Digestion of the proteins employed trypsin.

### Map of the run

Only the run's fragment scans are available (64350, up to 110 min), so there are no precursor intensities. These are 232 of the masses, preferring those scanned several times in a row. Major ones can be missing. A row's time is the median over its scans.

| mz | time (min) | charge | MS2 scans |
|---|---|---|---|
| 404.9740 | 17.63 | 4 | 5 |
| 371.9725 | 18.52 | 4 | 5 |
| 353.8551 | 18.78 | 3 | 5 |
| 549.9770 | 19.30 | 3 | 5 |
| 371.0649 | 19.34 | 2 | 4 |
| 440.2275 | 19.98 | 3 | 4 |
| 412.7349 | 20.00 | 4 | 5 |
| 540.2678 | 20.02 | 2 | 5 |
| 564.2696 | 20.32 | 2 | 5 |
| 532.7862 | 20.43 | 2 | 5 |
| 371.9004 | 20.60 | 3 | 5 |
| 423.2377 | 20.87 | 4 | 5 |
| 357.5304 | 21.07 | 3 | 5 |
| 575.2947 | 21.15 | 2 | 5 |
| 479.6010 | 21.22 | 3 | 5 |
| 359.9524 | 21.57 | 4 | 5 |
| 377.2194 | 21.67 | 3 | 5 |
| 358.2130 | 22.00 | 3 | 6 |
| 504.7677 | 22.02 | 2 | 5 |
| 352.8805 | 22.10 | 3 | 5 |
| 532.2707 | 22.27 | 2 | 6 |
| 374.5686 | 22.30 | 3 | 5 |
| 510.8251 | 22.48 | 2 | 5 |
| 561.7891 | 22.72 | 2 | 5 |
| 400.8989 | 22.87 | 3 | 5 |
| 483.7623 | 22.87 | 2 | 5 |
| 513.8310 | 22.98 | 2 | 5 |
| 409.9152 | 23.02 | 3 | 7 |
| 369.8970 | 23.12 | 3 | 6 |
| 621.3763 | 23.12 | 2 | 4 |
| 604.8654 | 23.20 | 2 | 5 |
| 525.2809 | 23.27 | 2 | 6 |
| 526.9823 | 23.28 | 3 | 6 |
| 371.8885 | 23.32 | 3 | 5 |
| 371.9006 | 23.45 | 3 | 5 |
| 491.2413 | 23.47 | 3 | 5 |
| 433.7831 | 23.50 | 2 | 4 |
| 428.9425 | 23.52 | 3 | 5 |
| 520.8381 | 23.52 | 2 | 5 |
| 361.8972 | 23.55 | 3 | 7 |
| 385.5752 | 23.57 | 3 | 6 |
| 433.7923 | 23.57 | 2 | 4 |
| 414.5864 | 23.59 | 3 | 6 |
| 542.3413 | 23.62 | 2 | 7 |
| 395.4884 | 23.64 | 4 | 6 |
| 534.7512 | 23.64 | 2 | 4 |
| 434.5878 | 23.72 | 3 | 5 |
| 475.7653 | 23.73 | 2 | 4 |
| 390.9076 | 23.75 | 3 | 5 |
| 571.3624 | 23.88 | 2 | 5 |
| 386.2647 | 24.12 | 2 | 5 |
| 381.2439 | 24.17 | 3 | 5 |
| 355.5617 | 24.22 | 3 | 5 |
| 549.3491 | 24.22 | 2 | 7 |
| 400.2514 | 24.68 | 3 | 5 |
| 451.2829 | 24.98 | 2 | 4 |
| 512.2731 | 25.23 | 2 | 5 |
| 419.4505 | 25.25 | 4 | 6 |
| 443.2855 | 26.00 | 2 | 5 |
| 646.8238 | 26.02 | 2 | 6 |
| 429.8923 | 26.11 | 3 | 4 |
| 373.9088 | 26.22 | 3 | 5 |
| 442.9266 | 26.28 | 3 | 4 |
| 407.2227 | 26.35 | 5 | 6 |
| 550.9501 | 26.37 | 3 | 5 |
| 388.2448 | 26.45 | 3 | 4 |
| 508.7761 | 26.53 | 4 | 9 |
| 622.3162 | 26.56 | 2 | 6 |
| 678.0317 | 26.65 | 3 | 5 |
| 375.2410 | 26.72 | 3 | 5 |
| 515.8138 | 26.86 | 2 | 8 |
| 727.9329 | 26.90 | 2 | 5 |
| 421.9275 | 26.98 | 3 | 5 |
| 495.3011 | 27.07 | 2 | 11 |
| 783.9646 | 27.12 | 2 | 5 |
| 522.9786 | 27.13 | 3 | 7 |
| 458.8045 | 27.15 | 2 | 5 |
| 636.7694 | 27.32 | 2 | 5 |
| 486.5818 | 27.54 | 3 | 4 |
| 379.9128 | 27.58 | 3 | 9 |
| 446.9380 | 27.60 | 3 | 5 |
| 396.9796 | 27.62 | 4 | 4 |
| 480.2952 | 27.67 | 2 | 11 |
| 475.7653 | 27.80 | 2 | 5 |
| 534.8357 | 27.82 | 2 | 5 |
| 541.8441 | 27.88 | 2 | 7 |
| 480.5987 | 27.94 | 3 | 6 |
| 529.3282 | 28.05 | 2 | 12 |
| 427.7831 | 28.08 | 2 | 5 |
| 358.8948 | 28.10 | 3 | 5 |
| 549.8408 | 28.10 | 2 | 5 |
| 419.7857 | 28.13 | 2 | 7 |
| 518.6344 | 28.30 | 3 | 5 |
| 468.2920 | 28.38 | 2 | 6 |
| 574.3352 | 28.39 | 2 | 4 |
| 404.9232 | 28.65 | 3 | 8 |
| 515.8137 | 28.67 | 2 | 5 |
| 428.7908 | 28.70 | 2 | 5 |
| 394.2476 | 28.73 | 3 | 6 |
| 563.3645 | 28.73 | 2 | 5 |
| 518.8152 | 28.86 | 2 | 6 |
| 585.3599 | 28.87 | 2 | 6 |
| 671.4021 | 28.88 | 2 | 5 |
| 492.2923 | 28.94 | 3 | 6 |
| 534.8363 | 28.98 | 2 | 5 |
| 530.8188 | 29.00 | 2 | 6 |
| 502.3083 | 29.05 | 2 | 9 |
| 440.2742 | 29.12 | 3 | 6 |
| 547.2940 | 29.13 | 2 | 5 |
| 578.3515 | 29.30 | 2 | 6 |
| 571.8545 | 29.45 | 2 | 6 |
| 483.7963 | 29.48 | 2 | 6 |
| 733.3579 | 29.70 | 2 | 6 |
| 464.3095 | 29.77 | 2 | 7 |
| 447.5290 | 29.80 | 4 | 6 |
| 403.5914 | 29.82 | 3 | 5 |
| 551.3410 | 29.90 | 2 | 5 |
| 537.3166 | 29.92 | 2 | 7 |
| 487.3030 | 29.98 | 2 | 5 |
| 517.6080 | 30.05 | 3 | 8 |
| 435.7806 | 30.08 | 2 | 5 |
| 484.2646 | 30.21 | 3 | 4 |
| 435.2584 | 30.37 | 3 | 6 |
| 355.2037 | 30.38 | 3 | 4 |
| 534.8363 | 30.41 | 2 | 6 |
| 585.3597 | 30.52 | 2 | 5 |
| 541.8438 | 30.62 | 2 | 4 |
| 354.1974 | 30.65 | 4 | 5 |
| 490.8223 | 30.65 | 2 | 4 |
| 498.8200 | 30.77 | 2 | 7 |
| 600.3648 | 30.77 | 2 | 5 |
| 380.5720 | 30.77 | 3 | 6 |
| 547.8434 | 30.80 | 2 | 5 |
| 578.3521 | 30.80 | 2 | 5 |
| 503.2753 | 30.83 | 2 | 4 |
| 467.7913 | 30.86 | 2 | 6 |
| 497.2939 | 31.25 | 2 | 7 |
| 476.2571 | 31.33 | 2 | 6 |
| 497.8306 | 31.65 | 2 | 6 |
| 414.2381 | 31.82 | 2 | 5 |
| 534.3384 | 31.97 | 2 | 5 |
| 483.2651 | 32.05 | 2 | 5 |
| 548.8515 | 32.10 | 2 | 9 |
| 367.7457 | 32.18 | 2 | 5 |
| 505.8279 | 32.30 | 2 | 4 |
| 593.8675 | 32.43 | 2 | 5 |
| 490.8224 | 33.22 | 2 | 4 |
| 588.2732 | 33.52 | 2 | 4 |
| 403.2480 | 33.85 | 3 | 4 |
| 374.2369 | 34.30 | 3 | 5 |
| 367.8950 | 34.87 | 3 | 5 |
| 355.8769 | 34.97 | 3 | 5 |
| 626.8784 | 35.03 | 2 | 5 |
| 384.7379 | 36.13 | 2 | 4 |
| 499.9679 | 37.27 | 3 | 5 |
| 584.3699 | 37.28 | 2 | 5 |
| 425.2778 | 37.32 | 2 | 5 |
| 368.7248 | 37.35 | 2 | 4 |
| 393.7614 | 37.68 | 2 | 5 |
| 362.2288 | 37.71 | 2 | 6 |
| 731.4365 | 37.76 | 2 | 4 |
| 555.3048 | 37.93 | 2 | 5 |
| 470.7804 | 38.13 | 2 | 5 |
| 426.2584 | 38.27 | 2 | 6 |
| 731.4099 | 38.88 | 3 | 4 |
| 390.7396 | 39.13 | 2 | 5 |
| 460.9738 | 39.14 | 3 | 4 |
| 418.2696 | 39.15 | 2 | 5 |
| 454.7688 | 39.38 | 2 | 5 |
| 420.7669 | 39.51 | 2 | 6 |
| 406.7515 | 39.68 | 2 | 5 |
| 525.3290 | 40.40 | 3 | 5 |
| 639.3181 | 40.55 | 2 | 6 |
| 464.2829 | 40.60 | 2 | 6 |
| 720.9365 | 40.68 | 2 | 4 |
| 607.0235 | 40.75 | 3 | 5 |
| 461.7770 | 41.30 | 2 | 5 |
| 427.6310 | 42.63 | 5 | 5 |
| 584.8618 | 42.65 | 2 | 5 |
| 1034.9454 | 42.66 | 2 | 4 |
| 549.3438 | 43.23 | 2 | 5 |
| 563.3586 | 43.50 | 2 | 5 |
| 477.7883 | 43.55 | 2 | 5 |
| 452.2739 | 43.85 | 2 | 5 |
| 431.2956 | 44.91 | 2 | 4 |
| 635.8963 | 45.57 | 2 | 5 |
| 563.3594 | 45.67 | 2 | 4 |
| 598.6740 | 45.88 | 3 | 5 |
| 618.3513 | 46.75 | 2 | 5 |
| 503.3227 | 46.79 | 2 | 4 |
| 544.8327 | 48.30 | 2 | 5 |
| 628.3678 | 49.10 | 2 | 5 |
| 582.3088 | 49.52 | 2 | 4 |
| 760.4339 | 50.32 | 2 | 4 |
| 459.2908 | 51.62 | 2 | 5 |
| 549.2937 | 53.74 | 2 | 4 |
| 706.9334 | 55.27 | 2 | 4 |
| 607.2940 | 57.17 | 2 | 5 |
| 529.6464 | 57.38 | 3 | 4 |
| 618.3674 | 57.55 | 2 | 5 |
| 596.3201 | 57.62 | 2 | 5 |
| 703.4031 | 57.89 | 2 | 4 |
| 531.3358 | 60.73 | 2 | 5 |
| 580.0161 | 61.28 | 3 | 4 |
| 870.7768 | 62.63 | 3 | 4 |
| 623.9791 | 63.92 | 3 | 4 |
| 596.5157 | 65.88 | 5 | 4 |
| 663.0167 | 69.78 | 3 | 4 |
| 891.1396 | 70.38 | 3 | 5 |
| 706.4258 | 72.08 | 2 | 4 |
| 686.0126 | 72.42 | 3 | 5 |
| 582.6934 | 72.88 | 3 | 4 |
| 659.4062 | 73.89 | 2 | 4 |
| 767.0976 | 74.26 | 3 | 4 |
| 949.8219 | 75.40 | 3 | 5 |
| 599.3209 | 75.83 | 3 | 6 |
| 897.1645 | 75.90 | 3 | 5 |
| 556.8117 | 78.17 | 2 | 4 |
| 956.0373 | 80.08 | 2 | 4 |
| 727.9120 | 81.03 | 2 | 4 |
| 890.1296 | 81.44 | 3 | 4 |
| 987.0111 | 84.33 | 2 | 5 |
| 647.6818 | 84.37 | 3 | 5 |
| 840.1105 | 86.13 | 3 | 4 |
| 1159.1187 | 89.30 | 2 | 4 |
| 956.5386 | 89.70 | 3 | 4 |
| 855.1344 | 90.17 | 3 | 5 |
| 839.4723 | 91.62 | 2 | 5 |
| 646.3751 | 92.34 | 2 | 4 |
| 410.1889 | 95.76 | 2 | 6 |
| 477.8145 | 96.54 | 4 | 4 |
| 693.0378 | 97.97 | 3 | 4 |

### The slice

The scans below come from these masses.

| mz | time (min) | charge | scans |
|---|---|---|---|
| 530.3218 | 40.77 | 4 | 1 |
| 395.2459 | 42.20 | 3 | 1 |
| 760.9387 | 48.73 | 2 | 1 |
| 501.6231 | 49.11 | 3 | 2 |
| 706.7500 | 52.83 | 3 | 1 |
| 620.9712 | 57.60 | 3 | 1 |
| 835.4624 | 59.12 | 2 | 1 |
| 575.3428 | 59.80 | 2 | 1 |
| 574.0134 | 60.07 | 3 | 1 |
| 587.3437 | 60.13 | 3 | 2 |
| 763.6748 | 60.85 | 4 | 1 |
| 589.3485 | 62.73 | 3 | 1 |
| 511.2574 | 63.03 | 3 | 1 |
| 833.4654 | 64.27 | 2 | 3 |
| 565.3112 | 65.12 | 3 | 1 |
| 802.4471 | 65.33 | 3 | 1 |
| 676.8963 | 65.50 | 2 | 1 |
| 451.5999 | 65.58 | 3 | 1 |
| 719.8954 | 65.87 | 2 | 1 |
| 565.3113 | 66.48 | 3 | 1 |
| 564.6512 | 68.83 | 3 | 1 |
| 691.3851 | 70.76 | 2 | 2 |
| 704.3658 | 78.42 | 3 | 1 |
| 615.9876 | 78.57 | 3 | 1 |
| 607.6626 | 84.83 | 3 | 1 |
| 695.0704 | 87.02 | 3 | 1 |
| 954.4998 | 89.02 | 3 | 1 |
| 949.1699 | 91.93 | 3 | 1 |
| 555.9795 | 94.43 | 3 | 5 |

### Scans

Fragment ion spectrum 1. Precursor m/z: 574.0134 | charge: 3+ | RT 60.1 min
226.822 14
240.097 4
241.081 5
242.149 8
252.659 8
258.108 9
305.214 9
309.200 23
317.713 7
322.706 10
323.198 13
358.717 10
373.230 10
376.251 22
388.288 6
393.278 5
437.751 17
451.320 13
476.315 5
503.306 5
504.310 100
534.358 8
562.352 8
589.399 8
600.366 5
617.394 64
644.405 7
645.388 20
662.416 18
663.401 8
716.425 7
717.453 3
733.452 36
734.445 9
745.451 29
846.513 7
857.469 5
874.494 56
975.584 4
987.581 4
Peptide matches:
#1 [+304.2071]-AQLQEIAQT[-18.0106]K[+304.2071] 0.90
Fragment matches:
y1 451.320
y2 534.358
y3 662.416
y4 733.452
y6 975.584
b1 376.251
b2 504.310
b3 617.394
b4 745.451
b5 874.494
b6 987.581
y3-18 644.405
y3-17 645.388
y3-18^2+ 322.706
y3-17^2+ 323.198
y4-17 716.425
y4-17^2+ 358.717
b3-17 600.366
b5-17 857.469
a2 476.315
a3 589.399
a4 717.453
int QE-18 240.097
int QL 242.149
int QE 258.108
tag ion 305.214

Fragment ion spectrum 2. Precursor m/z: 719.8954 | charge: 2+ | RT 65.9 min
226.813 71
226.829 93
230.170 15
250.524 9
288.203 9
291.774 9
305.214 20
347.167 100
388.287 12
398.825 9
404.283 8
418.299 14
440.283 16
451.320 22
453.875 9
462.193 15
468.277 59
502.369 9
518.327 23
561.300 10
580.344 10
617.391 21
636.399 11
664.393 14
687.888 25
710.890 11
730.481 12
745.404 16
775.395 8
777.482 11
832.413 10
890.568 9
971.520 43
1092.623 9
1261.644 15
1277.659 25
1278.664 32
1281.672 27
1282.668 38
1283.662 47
Peptide matches:
#1 [+304.2071]-YPVLLSN[+0.9840]GDR 0.99
Fragment matches:
y3 347.167
y4 462.193
y7 775.395
y9 971.520
b1 468.277
b3 664.393
b4 777.482
b5 890.568
b7 1092.623
a1 440.283
a3 636.399
prec-18^2+ 710.890
tag ion 305.214

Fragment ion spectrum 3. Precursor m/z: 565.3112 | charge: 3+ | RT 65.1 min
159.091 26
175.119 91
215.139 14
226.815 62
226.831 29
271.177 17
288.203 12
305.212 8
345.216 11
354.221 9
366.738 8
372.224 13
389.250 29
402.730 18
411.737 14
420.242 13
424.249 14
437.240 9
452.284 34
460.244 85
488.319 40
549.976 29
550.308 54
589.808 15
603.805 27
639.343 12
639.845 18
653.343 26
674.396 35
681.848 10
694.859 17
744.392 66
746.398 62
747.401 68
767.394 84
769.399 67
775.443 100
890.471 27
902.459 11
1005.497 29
Peptide matches:
#1 [+304.2071]-S[+27.9949]LRDDTWVTLR 0.90
Fragment matches:
y1 175.119
y2 288.203
y3 389.250
y4 488.319
y5 674.396
y6 775.443
y7 890.471
y8 1005.497
b1 420.242
b3^2+ 345.216
b4^2+ 402.730
b5^2+ 460.244
b7^2+ 603.805
b8^2+ 653.343
y2-17 271.177
y3-17 372.224
b5-17 902.459
b9-18^2+ 694.859
int TL 215.139
immonium W 159.091
tag ion 305.212

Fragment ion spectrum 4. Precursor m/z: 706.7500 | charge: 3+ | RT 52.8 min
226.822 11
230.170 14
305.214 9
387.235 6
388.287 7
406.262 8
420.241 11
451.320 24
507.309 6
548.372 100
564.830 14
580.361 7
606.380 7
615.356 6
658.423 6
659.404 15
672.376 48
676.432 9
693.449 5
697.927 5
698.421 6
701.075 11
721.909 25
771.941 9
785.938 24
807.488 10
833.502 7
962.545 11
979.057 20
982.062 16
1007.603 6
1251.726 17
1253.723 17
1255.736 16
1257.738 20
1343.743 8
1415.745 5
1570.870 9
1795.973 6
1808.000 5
Peptide matches:
#1 [+304.2071]-DK[+304.2071]FETNVQPK[+304.2071] 0.99
Fragment matches:
y1 451.320
y2 548.372
y3 676.432
b1 420.241
b4^2+ 564.830
b5^2+ 615.356
b6 1343.743
b6^2+ 672.376
b7^2+ 721.909
b8 1570.870
b8^2+ 785.938
y3-18 658.423
y3-17 659.404
prec-17^3+ 701.075
tag ion 305.214

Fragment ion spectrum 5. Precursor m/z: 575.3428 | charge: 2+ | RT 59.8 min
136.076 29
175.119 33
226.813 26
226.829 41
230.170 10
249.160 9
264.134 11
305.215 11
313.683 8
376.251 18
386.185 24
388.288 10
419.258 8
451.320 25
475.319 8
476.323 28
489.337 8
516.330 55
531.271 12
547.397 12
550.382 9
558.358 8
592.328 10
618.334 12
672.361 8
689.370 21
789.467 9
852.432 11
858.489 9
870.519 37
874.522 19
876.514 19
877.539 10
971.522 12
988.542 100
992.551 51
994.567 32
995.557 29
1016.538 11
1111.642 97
Peptide matches:
#1 [+304.2071]-LEEISVR 0.60
Fragment matches:
y1 175.119
b4 789.467
b5 876.514
b5-18 858.489
tag ion 305.215

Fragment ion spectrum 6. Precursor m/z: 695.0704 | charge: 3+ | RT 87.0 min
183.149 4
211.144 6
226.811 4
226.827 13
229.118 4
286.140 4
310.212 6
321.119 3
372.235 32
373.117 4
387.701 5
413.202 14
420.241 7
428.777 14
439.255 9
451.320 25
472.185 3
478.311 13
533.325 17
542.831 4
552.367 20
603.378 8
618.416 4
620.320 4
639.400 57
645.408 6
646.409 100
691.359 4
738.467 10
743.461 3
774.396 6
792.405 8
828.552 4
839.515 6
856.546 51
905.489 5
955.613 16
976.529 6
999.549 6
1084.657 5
Peptide matches:
#1 [+304.2071]-DLLPLVEGCTVSTK[+304.2071] 0.99
Fragment matches:
y1 451.320
y2 552.367
y3 639.400
y4 738.467
y5 839.515
y7 999.549
b1 420.241
b2 533.325
b3 646.409
b4 743.461
b5 856.546
b6 955.613
b7 1084.657
a3 618.416
a5 828.552
int LP-28 183.149
int LP 211.144
int VE 229.118
int VEG 286.140
int PLV 310.212
int PLVE 439.255

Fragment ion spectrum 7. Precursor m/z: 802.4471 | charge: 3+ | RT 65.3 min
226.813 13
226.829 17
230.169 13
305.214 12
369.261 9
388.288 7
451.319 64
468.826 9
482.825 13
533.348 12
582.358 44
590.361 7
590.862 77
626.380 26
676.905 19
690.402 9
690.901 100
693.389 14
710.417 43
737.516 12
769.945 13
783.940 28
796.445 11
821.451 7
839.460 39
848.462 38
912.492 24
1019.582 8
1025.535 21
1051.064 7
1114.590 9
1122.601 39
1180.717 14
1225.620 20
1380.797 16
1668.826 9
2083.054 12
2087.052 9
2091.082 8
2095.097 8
Peptide matches:
#1 [+304.2071]-K[+304.2071]GGLTDAEWEQMK[+304.2071] 0.99
Fragment matches:
y1 451.319
y2 582.358
y3 710.417
y4 839.460
y5 1025.535
y7 1225.620
y12 1668.826
b1 737.516
b1^2+ 369.261
b4^2+ 482.825
b5^2+ 533.348
b6 1180.717
b6^2+ 590.862
b7^2+ 626.380
b8 1380.797
b8^2+ 690.901
b9^2+ 783.940
b10^2+ 848.462
b11^2+ 912.492
y3-17 693.389
y4-18 821.451
prec-18^3+ 796.445
tag ion 305.214

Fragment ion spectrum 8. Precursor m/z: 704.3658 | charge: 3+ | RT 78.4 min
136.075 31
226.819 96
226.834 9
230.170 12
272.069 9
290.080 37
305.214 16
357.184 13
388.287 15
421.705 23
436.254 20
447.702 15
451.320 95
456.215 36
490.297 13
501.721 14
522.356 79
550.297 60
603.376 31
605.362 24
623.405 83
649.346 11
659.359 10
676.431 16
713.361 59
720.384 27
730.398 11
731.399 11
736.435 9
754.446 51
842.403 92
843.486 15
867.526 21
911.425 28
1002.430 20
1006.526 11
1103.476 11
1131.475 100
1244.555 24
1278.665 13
Peptide matches:
#1 [+304.2071]-MNYEC[+57.0215]EILMTAK[+304.2071] 0.99
Fragment matches:
y1 451.320
y2 522.356
y3 623.405
y4 754.446
y5 867.526
b1 436.254
b2 550.297
b3 713.361
b4 842.403
b5 1002.430
b6 1131.475
b7 1244.555
y4-18 736.435
a6 1103.476
int EC[+57.0215]-18 272.069
int EC[+57.0215] 290.080
immonium Y 136.075
tag ion 305.214

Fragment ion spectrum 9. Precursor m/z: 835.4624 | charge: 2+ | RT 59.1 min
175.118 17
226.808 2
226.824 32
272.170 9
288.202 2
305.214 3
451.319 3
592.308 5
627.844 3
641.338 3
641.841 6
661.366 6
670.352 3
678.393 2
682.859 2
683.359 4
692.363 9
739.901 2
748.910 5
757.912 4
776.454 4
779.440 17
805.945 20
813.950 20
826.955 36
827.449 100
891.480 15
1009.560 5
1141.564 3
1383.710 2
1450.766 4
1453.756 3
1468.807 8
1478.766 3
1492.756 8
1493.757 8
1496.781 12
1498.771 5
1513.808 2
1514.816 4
Relative to scan 3, the neutral mass is about 24.00 Da lighter. Shared peaks include that scan's y1 and y2. Moved by the same mass, divided by the ion's charge: that scan's b8^2+ to 641.338.
Peptide matches:
#1 [+304.2071]-SLRDDTW[+3.9949]VTLR 0.85
Fragment matches:
y1 175.118
y2 288.202
y5 678.393
y6 779.440
b4 776.454
b5 891.480
b8^2+ 641.338
y5-17 661.366
b9-18^2+ 682.859
b10-17 1478.766
tag ion 305.214

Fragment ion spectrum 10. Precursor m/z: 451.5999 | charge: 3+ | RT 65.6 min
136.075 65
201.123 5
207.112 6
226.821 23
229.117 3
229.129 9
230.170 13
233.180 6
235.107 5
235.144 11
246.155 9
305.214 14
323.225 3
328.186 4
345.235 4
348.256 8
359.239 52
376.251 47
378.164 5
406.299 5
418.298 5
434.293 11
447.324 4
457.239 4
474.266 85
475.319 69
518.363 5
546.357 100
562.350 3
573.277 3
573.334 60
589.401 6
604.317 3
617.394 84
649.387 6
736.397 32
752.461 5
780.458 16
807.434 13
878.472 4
Peptide matches:
#1 [+304.2071]-AVAAYVDIAR 0.99
Fragment matches:
y2 246.155
y3 359.239
y4 474.266
y5 573.334
y6 736.397
y7 807.434
y8 878.472
b1 376.251
b2 475.319
b3 546.357
b4 617.394
b5 780.458
y2-17 229.129
y4-17 457.239
a1 348.256
a2 447.324
a3 518.363
a4 589.401
a5 752.461
int DI-28 201.123
int AY-28 207.112
int DI 229.117
int AY 235.107
int VDI 328.186
int YVD 378.164
immonium Y 136.075
tag ion 305.214

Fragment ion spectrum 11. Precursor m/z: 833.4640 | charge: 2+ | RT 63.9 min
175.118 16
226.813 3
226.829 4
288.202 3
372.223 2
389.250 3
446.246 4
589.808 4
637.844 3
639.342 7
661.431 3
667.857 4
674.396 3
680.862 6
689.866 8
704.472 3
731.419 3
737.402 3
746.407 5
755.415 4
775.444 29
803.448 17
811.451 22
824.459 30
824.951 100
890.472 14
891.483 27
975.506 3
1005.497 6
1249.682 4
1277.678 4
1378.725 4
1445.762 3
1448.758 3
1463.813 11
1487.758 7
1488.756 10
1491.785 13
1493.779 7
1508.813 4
Relative to scan 9, this peptide measures about 4.00 Da lighter. Recurring here: that scan's b5, y1 and y2. Moved by the same mass, divided by the ion's charge: scan 9's b8^2+ to 639.342, y5 to 674.396, y6 to 775.444.
Peptide matches:
#1 [+304.2071]-SLRDDTWVTLR 0.99
Fragment matches:
y1 175.118
y2 288.202
y3 389.250
y5 674.396
y6 775.444
y7 890.472
y8 1005.497
y10^2+ 637.844
b3 661.431
b5 891.483
b5^2+ 446.246
b7^2+ 589.808
b8 1277.678
b8^2+ 639.342
b9 1378.725
b9^2+ 689.866
b10^2+ 746.407
y3-17 372.223
b6-17 975.506
b9-18^2+ 680.862
b10-18^2+ 737.402
a8 1249.682
prec-18^2+ 824.459
prec-17^2+ 824.951

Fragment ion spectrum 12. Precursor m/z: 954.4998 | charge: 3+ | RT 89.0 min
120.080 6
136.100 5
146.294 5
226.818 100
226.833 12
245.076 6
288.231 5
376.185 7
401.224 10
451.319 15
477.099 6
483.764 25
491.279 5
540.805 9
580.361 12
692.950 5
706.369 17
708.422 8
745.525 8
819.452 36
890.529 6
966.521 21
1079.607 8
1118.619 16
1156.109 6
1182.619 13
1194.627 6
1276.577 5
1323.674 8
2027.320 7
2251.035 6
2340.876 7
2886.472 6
Peptide matches:
#1 [+304.2071]-ADGGTLFLDELATAPMM[+15.9949]VQEK[+304.2071] 0.60
#2 [+304.2071]-ADGGTLFLDELATAPM[+15.9949]MVQEK[+304.2071] 0.40
Too few site-determining ions to place the modification firmly.
Fragment matches under the best match:
y1 451.319
y2 580.361
y3 708.422
y7 1182.619
b2 491.279
b5 706.369
b6 819.452
b7 966.521
b8 1079.607
b9 1194.627
b10 1323.674
y5-64 890.529
y7-64 1118.619
int FLD 376.185
immonium F 120.080

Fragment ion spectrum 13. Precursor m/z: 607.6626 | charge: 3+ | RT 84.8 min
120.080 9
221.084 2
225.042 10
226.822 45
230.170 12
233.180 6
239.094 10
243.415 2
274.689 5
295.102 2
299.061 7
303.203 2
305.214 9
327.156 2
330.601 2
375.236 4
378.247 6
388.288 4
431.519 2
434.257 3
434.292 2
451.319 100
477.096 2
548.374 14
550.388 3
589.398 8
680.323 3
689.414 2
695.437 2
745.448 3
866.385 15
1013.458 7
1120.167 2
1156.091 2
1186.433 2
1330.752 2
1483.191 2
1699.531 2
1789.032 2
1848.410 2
Peptide matches:
#1 [+304.2071]-EMDADFLFPK[+304.2071] 0.99
Fragment matches:
y1 451.319
y2 548.374
y2^2+ 274.689
y3 695.437
b1 434.257
b3 680.323
b5 866.385
b6 1013.458
y1-17 434.292
immonium F 120.080
tag ion 305.214

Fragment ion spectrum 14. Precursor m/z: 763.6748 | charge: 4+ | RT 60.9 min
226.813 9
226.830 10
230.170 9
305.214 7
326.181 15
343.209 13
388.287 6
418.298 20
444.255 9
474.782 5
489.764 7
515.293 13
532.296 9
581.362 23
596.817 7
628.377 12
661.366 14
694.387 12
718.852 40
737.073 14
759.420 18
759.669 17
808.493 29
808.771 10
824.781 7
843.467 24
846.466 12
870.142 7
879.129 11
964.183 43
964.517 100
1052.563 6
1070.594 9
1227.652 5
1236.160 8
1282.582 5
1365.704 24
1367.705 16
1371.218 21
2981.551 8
Peptide matches:
#1 [+304.2071]-LYPGGRDEEDLK[+304.2071]VQSQLATPAR 0.99
Fragment matches:
y3 343.209
y4 444.255
y5 515.293
y6 628.377
y8 843.467
y10 1070.594
y12^2+ 808.493
y16^2+ 1052.563
y20^2+ 1236.160
b1 418.298
b2 581.362
b6^2+ 474.782
b7^2+ 532.296
b8^2+ 596.817
b10^2+ 718.852
b12^3+ 661.366
b13^3+ 694.387
b14^3+ 737.073
b16^3+ 808.771
b17^3+ 846.466
b18^3+ 870.142
y3-17 326.181
y20-17^2+ 1227.652
prec-17^4+ 759.420
tag ion 305.214
prec-17^4+ isotope 759.669

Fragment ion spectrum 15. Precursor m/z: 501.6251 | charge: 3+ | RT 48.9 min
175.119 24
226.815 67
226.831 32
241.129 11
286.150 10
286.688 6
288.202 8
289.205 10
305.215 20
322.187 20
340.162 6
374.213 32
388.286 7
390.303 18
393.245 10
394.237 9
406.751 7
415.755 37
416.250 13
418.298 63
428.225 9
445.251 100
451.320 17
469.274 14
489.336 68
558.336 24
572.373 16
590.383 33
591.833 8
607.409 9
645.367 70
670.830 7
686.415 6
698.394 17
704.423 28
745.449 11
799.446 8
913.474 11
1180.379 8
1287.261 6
Peptide matches:
#1 [+304.2071]-IATNT[-18.0106]ASIAAQR 0.85
Fragment matches:
y1 175.119
y3 374.213
y4 445.251
y5 558.336
y6 645.367
y8 799.446
y9 913.474
b1 418.298
b2 489.336
b3 590.383
b4 704.423
y2-17 286.150
y4-17 428.225
y7-18 698.394
b3-18 572.373
b4-18 686.415
a1 390.303
tag ion 305.215

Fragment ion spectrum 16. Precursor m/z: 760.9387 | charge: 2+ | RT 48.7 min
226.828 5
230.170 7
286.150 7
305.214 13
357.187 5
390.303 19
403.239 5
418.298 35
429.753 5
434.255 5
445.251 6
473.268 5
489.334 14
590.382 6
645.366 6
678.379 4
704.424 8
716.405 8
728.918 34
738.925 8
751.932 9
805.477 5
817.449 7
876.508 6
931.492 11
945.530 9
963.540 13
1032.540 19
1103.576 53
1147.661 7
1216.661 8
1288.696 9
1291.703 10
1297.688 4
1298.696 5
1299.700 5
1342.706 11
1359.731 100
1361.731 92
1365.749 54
Against scan 15, this peptide measures about 18.01 Da heavier. Shared peaks include scan 15's b1, b2, b3, b4, y4 and y6. Moved by the same mass: scan 15's y8 to 817.449, y9 to 931.492.
Peptide matches:
#1 [+304.2071]-IATNTASIAAQR 0.99
Fragment matches:
y4 445.251
y6 645.366
y7 716.405
y8 817.449
y9 931.492
y10 1032.540
y11 1103.576
b1 418.298
b2 489.334
b3 590.382
b4 704.424
b5 805.477
b6 876.508
b7 963.540
b9 1147.661
y2-17 286.150
y3-17 357.187
b7-18 945.530
a1 390.303
prec-18^2+ 751.932
tag ion 305.214

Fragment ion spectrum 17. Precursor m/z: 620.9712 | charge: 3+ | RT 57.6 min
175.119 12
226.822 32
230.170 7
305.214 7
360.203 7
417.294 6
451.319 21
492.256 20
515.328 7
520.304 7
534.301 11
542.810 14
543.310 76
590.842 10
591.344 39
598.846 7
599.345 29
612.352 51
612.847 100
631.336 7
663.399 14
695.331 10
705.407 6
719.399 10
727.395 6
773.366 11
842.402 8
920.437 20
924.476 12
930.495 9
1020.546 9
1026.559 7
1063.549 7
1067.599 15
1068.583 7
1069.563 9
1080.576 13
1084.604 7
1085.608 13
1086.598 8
Peptide matches:
#1 [+304.2071]-M[+15.9949]DQFVFGSHPYGR 0.90
Fragment matches:
y1 175.119
y4 492.256
y7 773.366
y8 920.437
b3 695.331
b4 842.402
b3-64 631.336
tag ion 305.214

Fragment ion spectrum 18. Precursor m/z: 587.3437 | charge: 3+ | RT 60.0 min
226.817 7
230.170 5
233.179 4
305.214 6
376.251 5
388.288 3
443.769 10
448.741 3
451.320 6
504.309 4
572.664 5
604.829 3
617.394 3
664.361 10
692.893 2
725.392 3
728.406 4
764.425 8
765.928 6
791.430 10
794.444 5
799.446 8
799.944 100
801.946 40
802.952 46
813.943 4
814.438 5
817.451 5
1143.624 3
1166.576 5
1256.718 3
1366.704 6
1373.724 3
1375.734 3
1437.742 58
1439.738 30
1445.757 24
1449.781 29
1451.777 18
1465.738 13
Peptide matches:
#1 [+304.2071]-AQLQEIAQTK[+304.2071] with a sodium ion in place of a proton (+21.982 Da); the site is not settled 0.40
Fragment matches:
y1 451.320
y7 1143.624
y8 1256.718
y9^2+ 692.893
b1 376.251
b2 504.309
b3 617.394
tag ion 305.214

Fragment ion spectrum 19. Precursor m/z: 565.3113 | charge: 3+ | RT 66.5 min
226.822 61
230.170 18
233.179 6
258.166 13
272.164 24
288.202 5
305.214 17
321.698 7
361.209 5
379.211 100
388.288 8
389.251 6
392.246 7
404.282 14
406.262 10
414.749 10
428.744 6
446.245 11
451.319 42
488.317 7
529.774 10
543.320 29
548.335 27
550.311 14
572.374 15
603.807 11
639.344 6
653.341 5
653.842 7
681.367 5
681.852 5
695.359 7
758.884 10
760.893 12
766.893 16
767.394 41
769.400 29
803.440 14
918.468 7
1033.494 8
Peptide matches:
#1 [+304.2071]-SLRDDT[+27.9949]WVTLR 0.40
Fragment matches:
y2 288.202
y3 389.251
y4 488.317
y6 803.440
y7 918.468
y8 1033.494
b1 392.246
b5^2+ 446.245
b7^2+ 603.807
b8^2+ 653.341
tag ion 305.214
b8^2+ isotope 653.842

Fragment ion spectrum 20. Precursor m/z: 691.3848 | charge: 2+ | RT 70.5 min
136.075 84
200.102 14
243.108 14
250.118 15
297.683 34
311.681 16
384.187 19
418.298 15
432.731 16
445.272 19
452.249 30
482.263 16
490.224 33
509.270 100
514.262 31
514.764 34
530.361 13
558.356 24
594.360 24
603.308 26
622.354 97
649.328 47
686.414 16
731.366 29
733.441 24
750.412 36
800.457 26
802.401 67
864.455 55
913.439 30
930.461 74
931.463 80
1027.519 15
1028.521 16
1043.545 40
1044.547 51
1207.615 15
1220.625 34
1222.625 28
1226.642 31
Peptide matches:
#1 [+304.2071]-LISDFTPER 0.90
Fragment matches:
y5 649.328
b1 418.298
b4 733.441
y3-17 384.187
Apparently also in the isolation window: [+304.2071]-M[+15.9949]GLQNYLQAQIREEG, 3+, precursor 690.69. Ions: y4 490.224, b2 509.270, y5 603.308, b3 622.354, y6 731.366, b4 750.412, y7 802.401, b5 864.455, y8 930.461, b6 1027.519, y9 1043.545

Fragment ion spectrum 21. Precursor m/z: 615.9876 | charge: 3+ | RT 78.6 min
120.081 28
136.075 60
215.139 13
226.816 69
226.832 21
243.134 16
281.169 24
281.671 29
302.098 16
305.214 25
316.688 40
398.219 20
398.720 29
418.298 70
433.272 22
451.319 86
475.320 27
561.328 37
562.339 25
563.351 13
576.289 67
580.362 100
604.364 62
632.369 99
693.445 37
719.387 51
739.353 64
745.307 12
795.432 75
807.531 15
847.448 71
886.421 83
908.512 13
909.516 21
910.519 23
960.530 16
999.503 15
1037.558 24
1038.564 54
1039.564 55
Peptide matches:
#1 [+304.2071]-IGEDQLFYC[+57.0215]LQR 0.99
Fragment matches:
y4 576.289
y5 739.353
y6 886.421
y7 999.503
b1 418.298
b2 475.320
b3 604.364
b4 719.387
b5 847.448
b6 960.530
int GED 302.098
immonium F 120.081
immonium Y 136.075
tag ion 305.214
Apparently also in the isolation window: [+304.2071]-QQAYLELIEK[+304.2071], 3+, precursor 615.03. Ions: y1 451.319, b2 561.328, y2 580.362, b3 632.369, y3 693.445, b4 795.432, b5 908.512, b6 1037.558

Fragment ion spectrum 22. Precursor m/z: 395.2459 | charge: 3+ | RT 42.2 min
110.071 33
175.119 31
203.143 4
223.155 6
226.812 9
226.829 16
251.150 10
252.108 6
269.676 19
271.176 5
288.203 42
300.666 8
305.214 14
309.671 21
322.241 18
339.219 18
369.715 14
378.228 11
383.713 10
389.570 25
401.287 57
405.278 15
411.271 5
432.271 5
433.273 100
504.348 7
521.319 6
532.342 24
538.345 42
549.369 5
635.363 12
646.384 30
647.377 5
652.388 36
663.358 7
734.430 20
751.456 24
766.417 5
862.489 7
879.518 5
Peptide matches:
#1 [+304.2071]-QVNHLLR 0.99
Fragment matches:
y1 175.119
y2 288.203
y3 401.287
y4 538.345
y4^2+ 269.676
y5 652.388
y6 751.456
b1 433.273
b2 532.342
b3 646.384
y2-17 271.176
y4-17 521.319
y5-17 635.363
y6-17 734.430
b4-17 766.417
b4-17^2+ 383.713
a1 405.278
a2 504.348
prec-17^3+ 389.570
int HL-28 223.155
int HL 251.150
int NH 252.108
immonium H 110.071
tag ion 305.214

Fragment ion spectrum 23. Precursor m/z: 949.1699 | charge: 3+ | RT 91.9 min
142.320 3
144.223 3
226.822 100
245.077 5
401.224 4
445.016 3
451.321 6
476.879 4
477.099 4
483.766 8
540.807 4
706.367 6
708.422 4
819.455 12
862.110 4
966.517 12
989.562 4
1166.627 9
Peptide matches:
#1 [+304.2071]-ADGGTLFLDELATAPMMVQEK[+304.2071] 0.90
Fragment matches:
y1 451.321
y3 708.422
y7 1166.627
b5 706.367
b6 819.455
b7 966.517

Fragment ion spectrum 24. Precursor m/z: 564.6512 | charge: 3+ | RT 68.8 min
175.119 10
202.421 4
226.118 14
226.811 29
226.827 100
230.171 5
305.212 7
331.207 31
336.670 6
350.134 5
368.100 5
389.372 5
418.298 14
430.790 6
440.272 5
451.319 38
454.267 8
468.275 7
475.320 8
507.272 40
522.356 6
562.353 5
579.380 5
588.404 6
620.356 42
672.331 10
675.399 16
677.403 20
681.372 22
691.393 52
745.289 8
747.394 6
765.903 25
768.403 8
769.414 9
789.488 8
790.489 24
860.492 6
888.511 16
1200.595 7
Peptide matches:
#1 [+304.2071]-LRGFELPEDVGR 0.60
Fragment matches:
y1 175.119
y3 331.207
y6 672.331
y6^2+ 336.670
b1 418.298
b5^2+ 454.267
b9^2+ 681.372
tag ion 305.212

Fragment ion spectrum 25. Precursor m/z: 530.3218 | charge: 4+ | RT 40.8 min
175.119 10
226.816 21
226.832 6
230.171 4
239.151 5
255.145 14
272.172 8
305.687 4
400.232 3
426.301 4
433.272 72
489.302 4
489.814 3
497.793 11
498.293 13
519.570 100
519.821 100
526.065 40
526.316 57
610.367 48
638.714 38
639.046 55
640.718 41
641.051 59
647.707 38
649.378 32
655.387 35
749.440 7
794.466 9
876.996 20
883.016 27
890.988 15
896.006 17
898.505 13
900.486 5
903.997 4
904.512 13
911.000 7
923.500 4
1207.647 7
Peptide matches:
#1 [+304.2071]-K[+304.2071]RTEEVRPLQPR isolated at M+1 0.90
Fragment matches:
y1 175.119
y2 272.172
y3 400.232
y5 610.367
y5^2+ 305.687
y7^2+ 433.272
y8^2+ 497.793
y2-17 255.145
y6-17 749.440
y10-17 1207.647
y8^2+ isotope 498.293

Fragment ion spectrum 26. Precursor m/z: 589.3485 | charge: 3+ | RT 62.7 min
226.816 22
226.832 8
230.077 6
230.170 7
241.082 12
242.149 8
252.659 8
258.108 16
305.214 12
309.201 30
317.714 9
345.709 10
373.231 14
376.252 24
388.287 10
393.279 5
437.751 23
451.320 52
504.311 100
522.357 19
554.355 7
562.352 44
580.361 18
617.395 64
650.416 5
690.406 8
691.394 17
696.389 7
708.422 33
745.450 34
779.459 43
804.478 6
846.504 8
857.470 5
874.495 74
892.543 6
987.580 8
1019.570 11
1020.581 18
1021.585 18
Against scan 1, this peptide measures about 46.01 Da heavier. Shared peaks include that scan's b1, b2, b3, b4, b5, b6 and y1. Shifted by that mass: scan 1's y2 to 580.361, y3 to 708.422, y4 to 779.459, y6 to 1021.585.
Peptide matches:
#1 [+304.2071]-AQLQEIAQT[+27.9949]K[+304.2071] 0.90
Fragment matches:
y1 451.320
y2 580.361
y3 708.422
y4 779.459
y5 892.543
y6 1021.585
b1 376.252
b2 504.311
b3 617.395
b4 745.450
b5 874.495
b6 987.580
y2-18 562.352
y3-18 690.406
y3-17 691.394
y3-18^2+ 345.709
b5-17 857.470
a5 846.504
int QL 242.149
int QE 258.108
tag ion 305.214

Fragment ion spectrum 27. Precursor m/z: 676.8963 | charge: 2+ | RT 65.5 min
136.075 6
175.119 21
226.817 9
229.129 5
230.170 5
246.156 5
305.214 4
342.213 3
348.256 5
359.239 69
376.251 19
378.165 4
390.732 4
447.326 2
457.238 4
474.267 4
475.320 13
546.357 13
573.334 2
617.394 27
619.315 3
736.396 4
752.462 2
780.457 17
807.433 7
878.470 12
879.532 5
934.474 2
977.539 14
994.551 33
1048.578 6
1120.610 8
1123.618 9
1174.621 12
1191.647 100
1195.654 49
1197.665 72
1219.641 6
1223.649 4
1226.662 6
The same neutral mass as scan 10, at another charge and at about the same time. The peaks in common include that scan's b5, y2, y3, y4, y5, y6, y7 and y8.
Peptide matches:
#1 [+304.2071]-AVAAYVDIAR 0.99
Fragment matches:
y1 175.119
y2 246.156
y3 359.239
y4 474.267
y5 573.334
y6 736.396
y7 807.433
y8 878.470
y9 977.539
b1 376.251
b2 475.320
b3 546.357
b4 617.394
b5 780.457
b6 879.532
b7 994.551
y2-17 229.129
y3-17 342.213
y4-17 457.238
a1 348.256
a2 447.326
a5 752.462
int YVD 378.165
immonium Y 136.075
tag ion 305.214

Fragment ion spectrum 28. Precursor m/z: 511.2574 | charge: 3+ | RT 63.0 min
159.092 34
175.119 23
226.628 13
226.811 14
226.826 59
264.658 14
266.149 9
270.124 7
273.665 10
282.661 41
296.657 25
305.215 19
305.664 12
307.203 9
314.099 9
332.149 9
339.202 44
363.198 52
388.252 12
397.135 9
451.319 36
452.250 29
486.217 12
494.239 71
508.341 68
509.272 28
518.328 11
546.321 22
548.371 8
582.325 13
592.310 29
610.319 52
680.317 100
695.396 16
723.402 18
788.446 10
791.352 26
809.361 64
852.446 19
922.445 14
Peptide matches:
#1 [+304.2071]-M[+15.9949]GTIEWMSTR 0.99
Fragment matches:
y1 175.119
y3 363.198
y4 494.239
y5 680.317
y6 809.361
y7 922.445
b1 452.250
b2 509.272
b3 610.319
b4 723.402
b5 852.446
y5-17^2+ 332.149
y6-18 791.352
b3-64 546.321
b3-18 592.310
b5-64 788.446
a3 582.325
immonium W 159.092
tag ion 305.215

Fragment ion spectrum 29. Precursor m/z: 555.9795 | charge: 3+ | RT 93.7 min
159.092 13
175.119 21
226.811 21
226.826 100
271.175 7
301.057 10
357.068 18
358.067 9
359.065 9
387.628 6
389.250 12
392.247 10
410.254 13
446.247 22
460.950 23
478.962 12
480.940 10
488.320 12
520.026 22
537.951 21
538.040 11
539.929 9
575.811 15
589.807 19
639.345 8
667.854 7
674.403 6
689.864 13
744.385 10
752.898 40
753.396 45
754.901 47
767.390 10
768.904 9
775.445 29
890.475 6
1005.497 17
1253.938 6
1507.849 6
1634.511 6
Same neutral mass as scan 11, in a different charge state, but 30 min later. Recurring here: scan 11's b8^2+, b9^2+, y1, y3, y5, y6, y7 and y8.
Peptide matches:
#1 [+304.2071]-SLRDDTWVTLR 0.99
Fragment matches:
y1 175.119
y3 389.250
y4 488.320
y5 674.403
y6 775.445
y7 890.475
y8 1005.497
b1 392.247
b5^2+ 446.247
b7^2+ 589.807
b8^2+ 639.345
b9^2+ 689.864
y2-17 271.175
immonium W 159.092

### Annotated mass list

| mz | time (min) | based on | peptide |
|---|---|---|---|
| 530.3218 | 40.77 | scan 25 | [+304.2071]-K[+304.2071]RTEEVRPLQPR isolated at M+1 |
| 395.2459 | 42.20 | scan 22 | [+304.2071]-QVNHLLR |
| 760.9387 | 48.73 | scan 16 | [+304.2071]-IATNTASIAAQR |
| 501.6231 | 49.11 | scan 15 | [+304.2071]-IATNT[-18.0106]ASIAAQR |
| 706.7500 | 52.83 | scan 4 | [+304.2071]-DK[+304.2071]FETNVQPK[+304.2071] |
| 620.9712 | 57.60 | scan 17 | [+304.2071]-M[+15.9949]DQFVFGSHPYGR |
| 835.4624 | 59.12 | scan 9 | [+304.2071]-SLRDDTW[+3.9949]VTLR |
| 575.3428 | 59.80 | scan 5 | [+304.2071]-LEEISVR (uncertain) |
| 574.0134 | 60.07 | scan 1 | [+304.2071]-AQLQEIAQT[-18.0106]K[+304.2071] |
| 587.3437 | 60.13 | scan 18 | [+304.2071]-AQLQEIAQTK[+304.2071] with a sodium ion in place of a proton (+21.982 Da) (unlocalised) (only a guess) |
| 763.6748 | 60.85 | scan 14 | [+304.2071]-LYPGGRDEEDLK[+304.2071]VQSQLATPAR |
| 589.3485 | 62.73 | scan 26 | [+304.2071]-AQLQEIAQT[+27.9949]K[+304.2071] |
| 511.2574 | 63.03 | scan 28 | [+304.2071]-M[+15.9949]GTIEWMSTR |
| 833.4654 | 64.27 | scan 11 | [+304.2071]-SLRDDTWVTLR |
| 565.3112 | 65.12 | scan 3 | [+304.2071]-S[+27.9949]LRDDTWVTLR |
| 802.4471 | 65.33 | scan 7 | [+304.2071]-K[+304.2071]GGLTDAEWEQMK[+304.2071] |
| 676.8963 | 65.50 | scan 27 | [+304.2071]-AVAAYVDIAR |
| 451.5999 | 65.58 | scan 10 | [+304.2071]-AVAAYVDIAR |
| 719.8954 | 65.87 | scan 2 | [+304.2071]-YPVLLSN[+0.9840]GDR |
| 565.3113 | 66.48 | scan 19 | [+304.2071]-SLRDDT[+27.9949]WVTLR (only a guess) |
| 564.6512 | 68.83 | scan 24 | [+304.2071]-LRGFELPEDVGR (uncertain) |
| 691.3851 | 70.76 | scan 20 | [+304.2071]-LISDFTPER |
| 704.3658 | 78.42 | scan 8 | [+304.2071]-MNYEC[+57.0215]EILMTAK[+304.2071] |
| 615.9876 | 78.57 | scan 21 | [+304.2071]-IGEDQLFYC[+57.0215]LQR |
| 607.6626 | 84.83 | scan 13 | [+304.2071]-EMDADFLFPK[+304.2071] |
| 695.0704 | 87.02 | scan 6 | [+304.2071]-DLLPLVEGCTVSTK[+304.2071] |
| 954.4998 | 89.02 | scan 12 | [+304.2071]-ADGGTLFLDELATAPMM[+15.9949]VQEK[+304.2071] (site uncertain) |
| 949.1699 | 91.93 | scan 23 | [+304.2071]-ADGGTLFLDELATAPMMVQEK[+304.2071] |
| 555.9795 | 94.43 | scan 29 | [+304.2071]-SLRDDTWVTLR |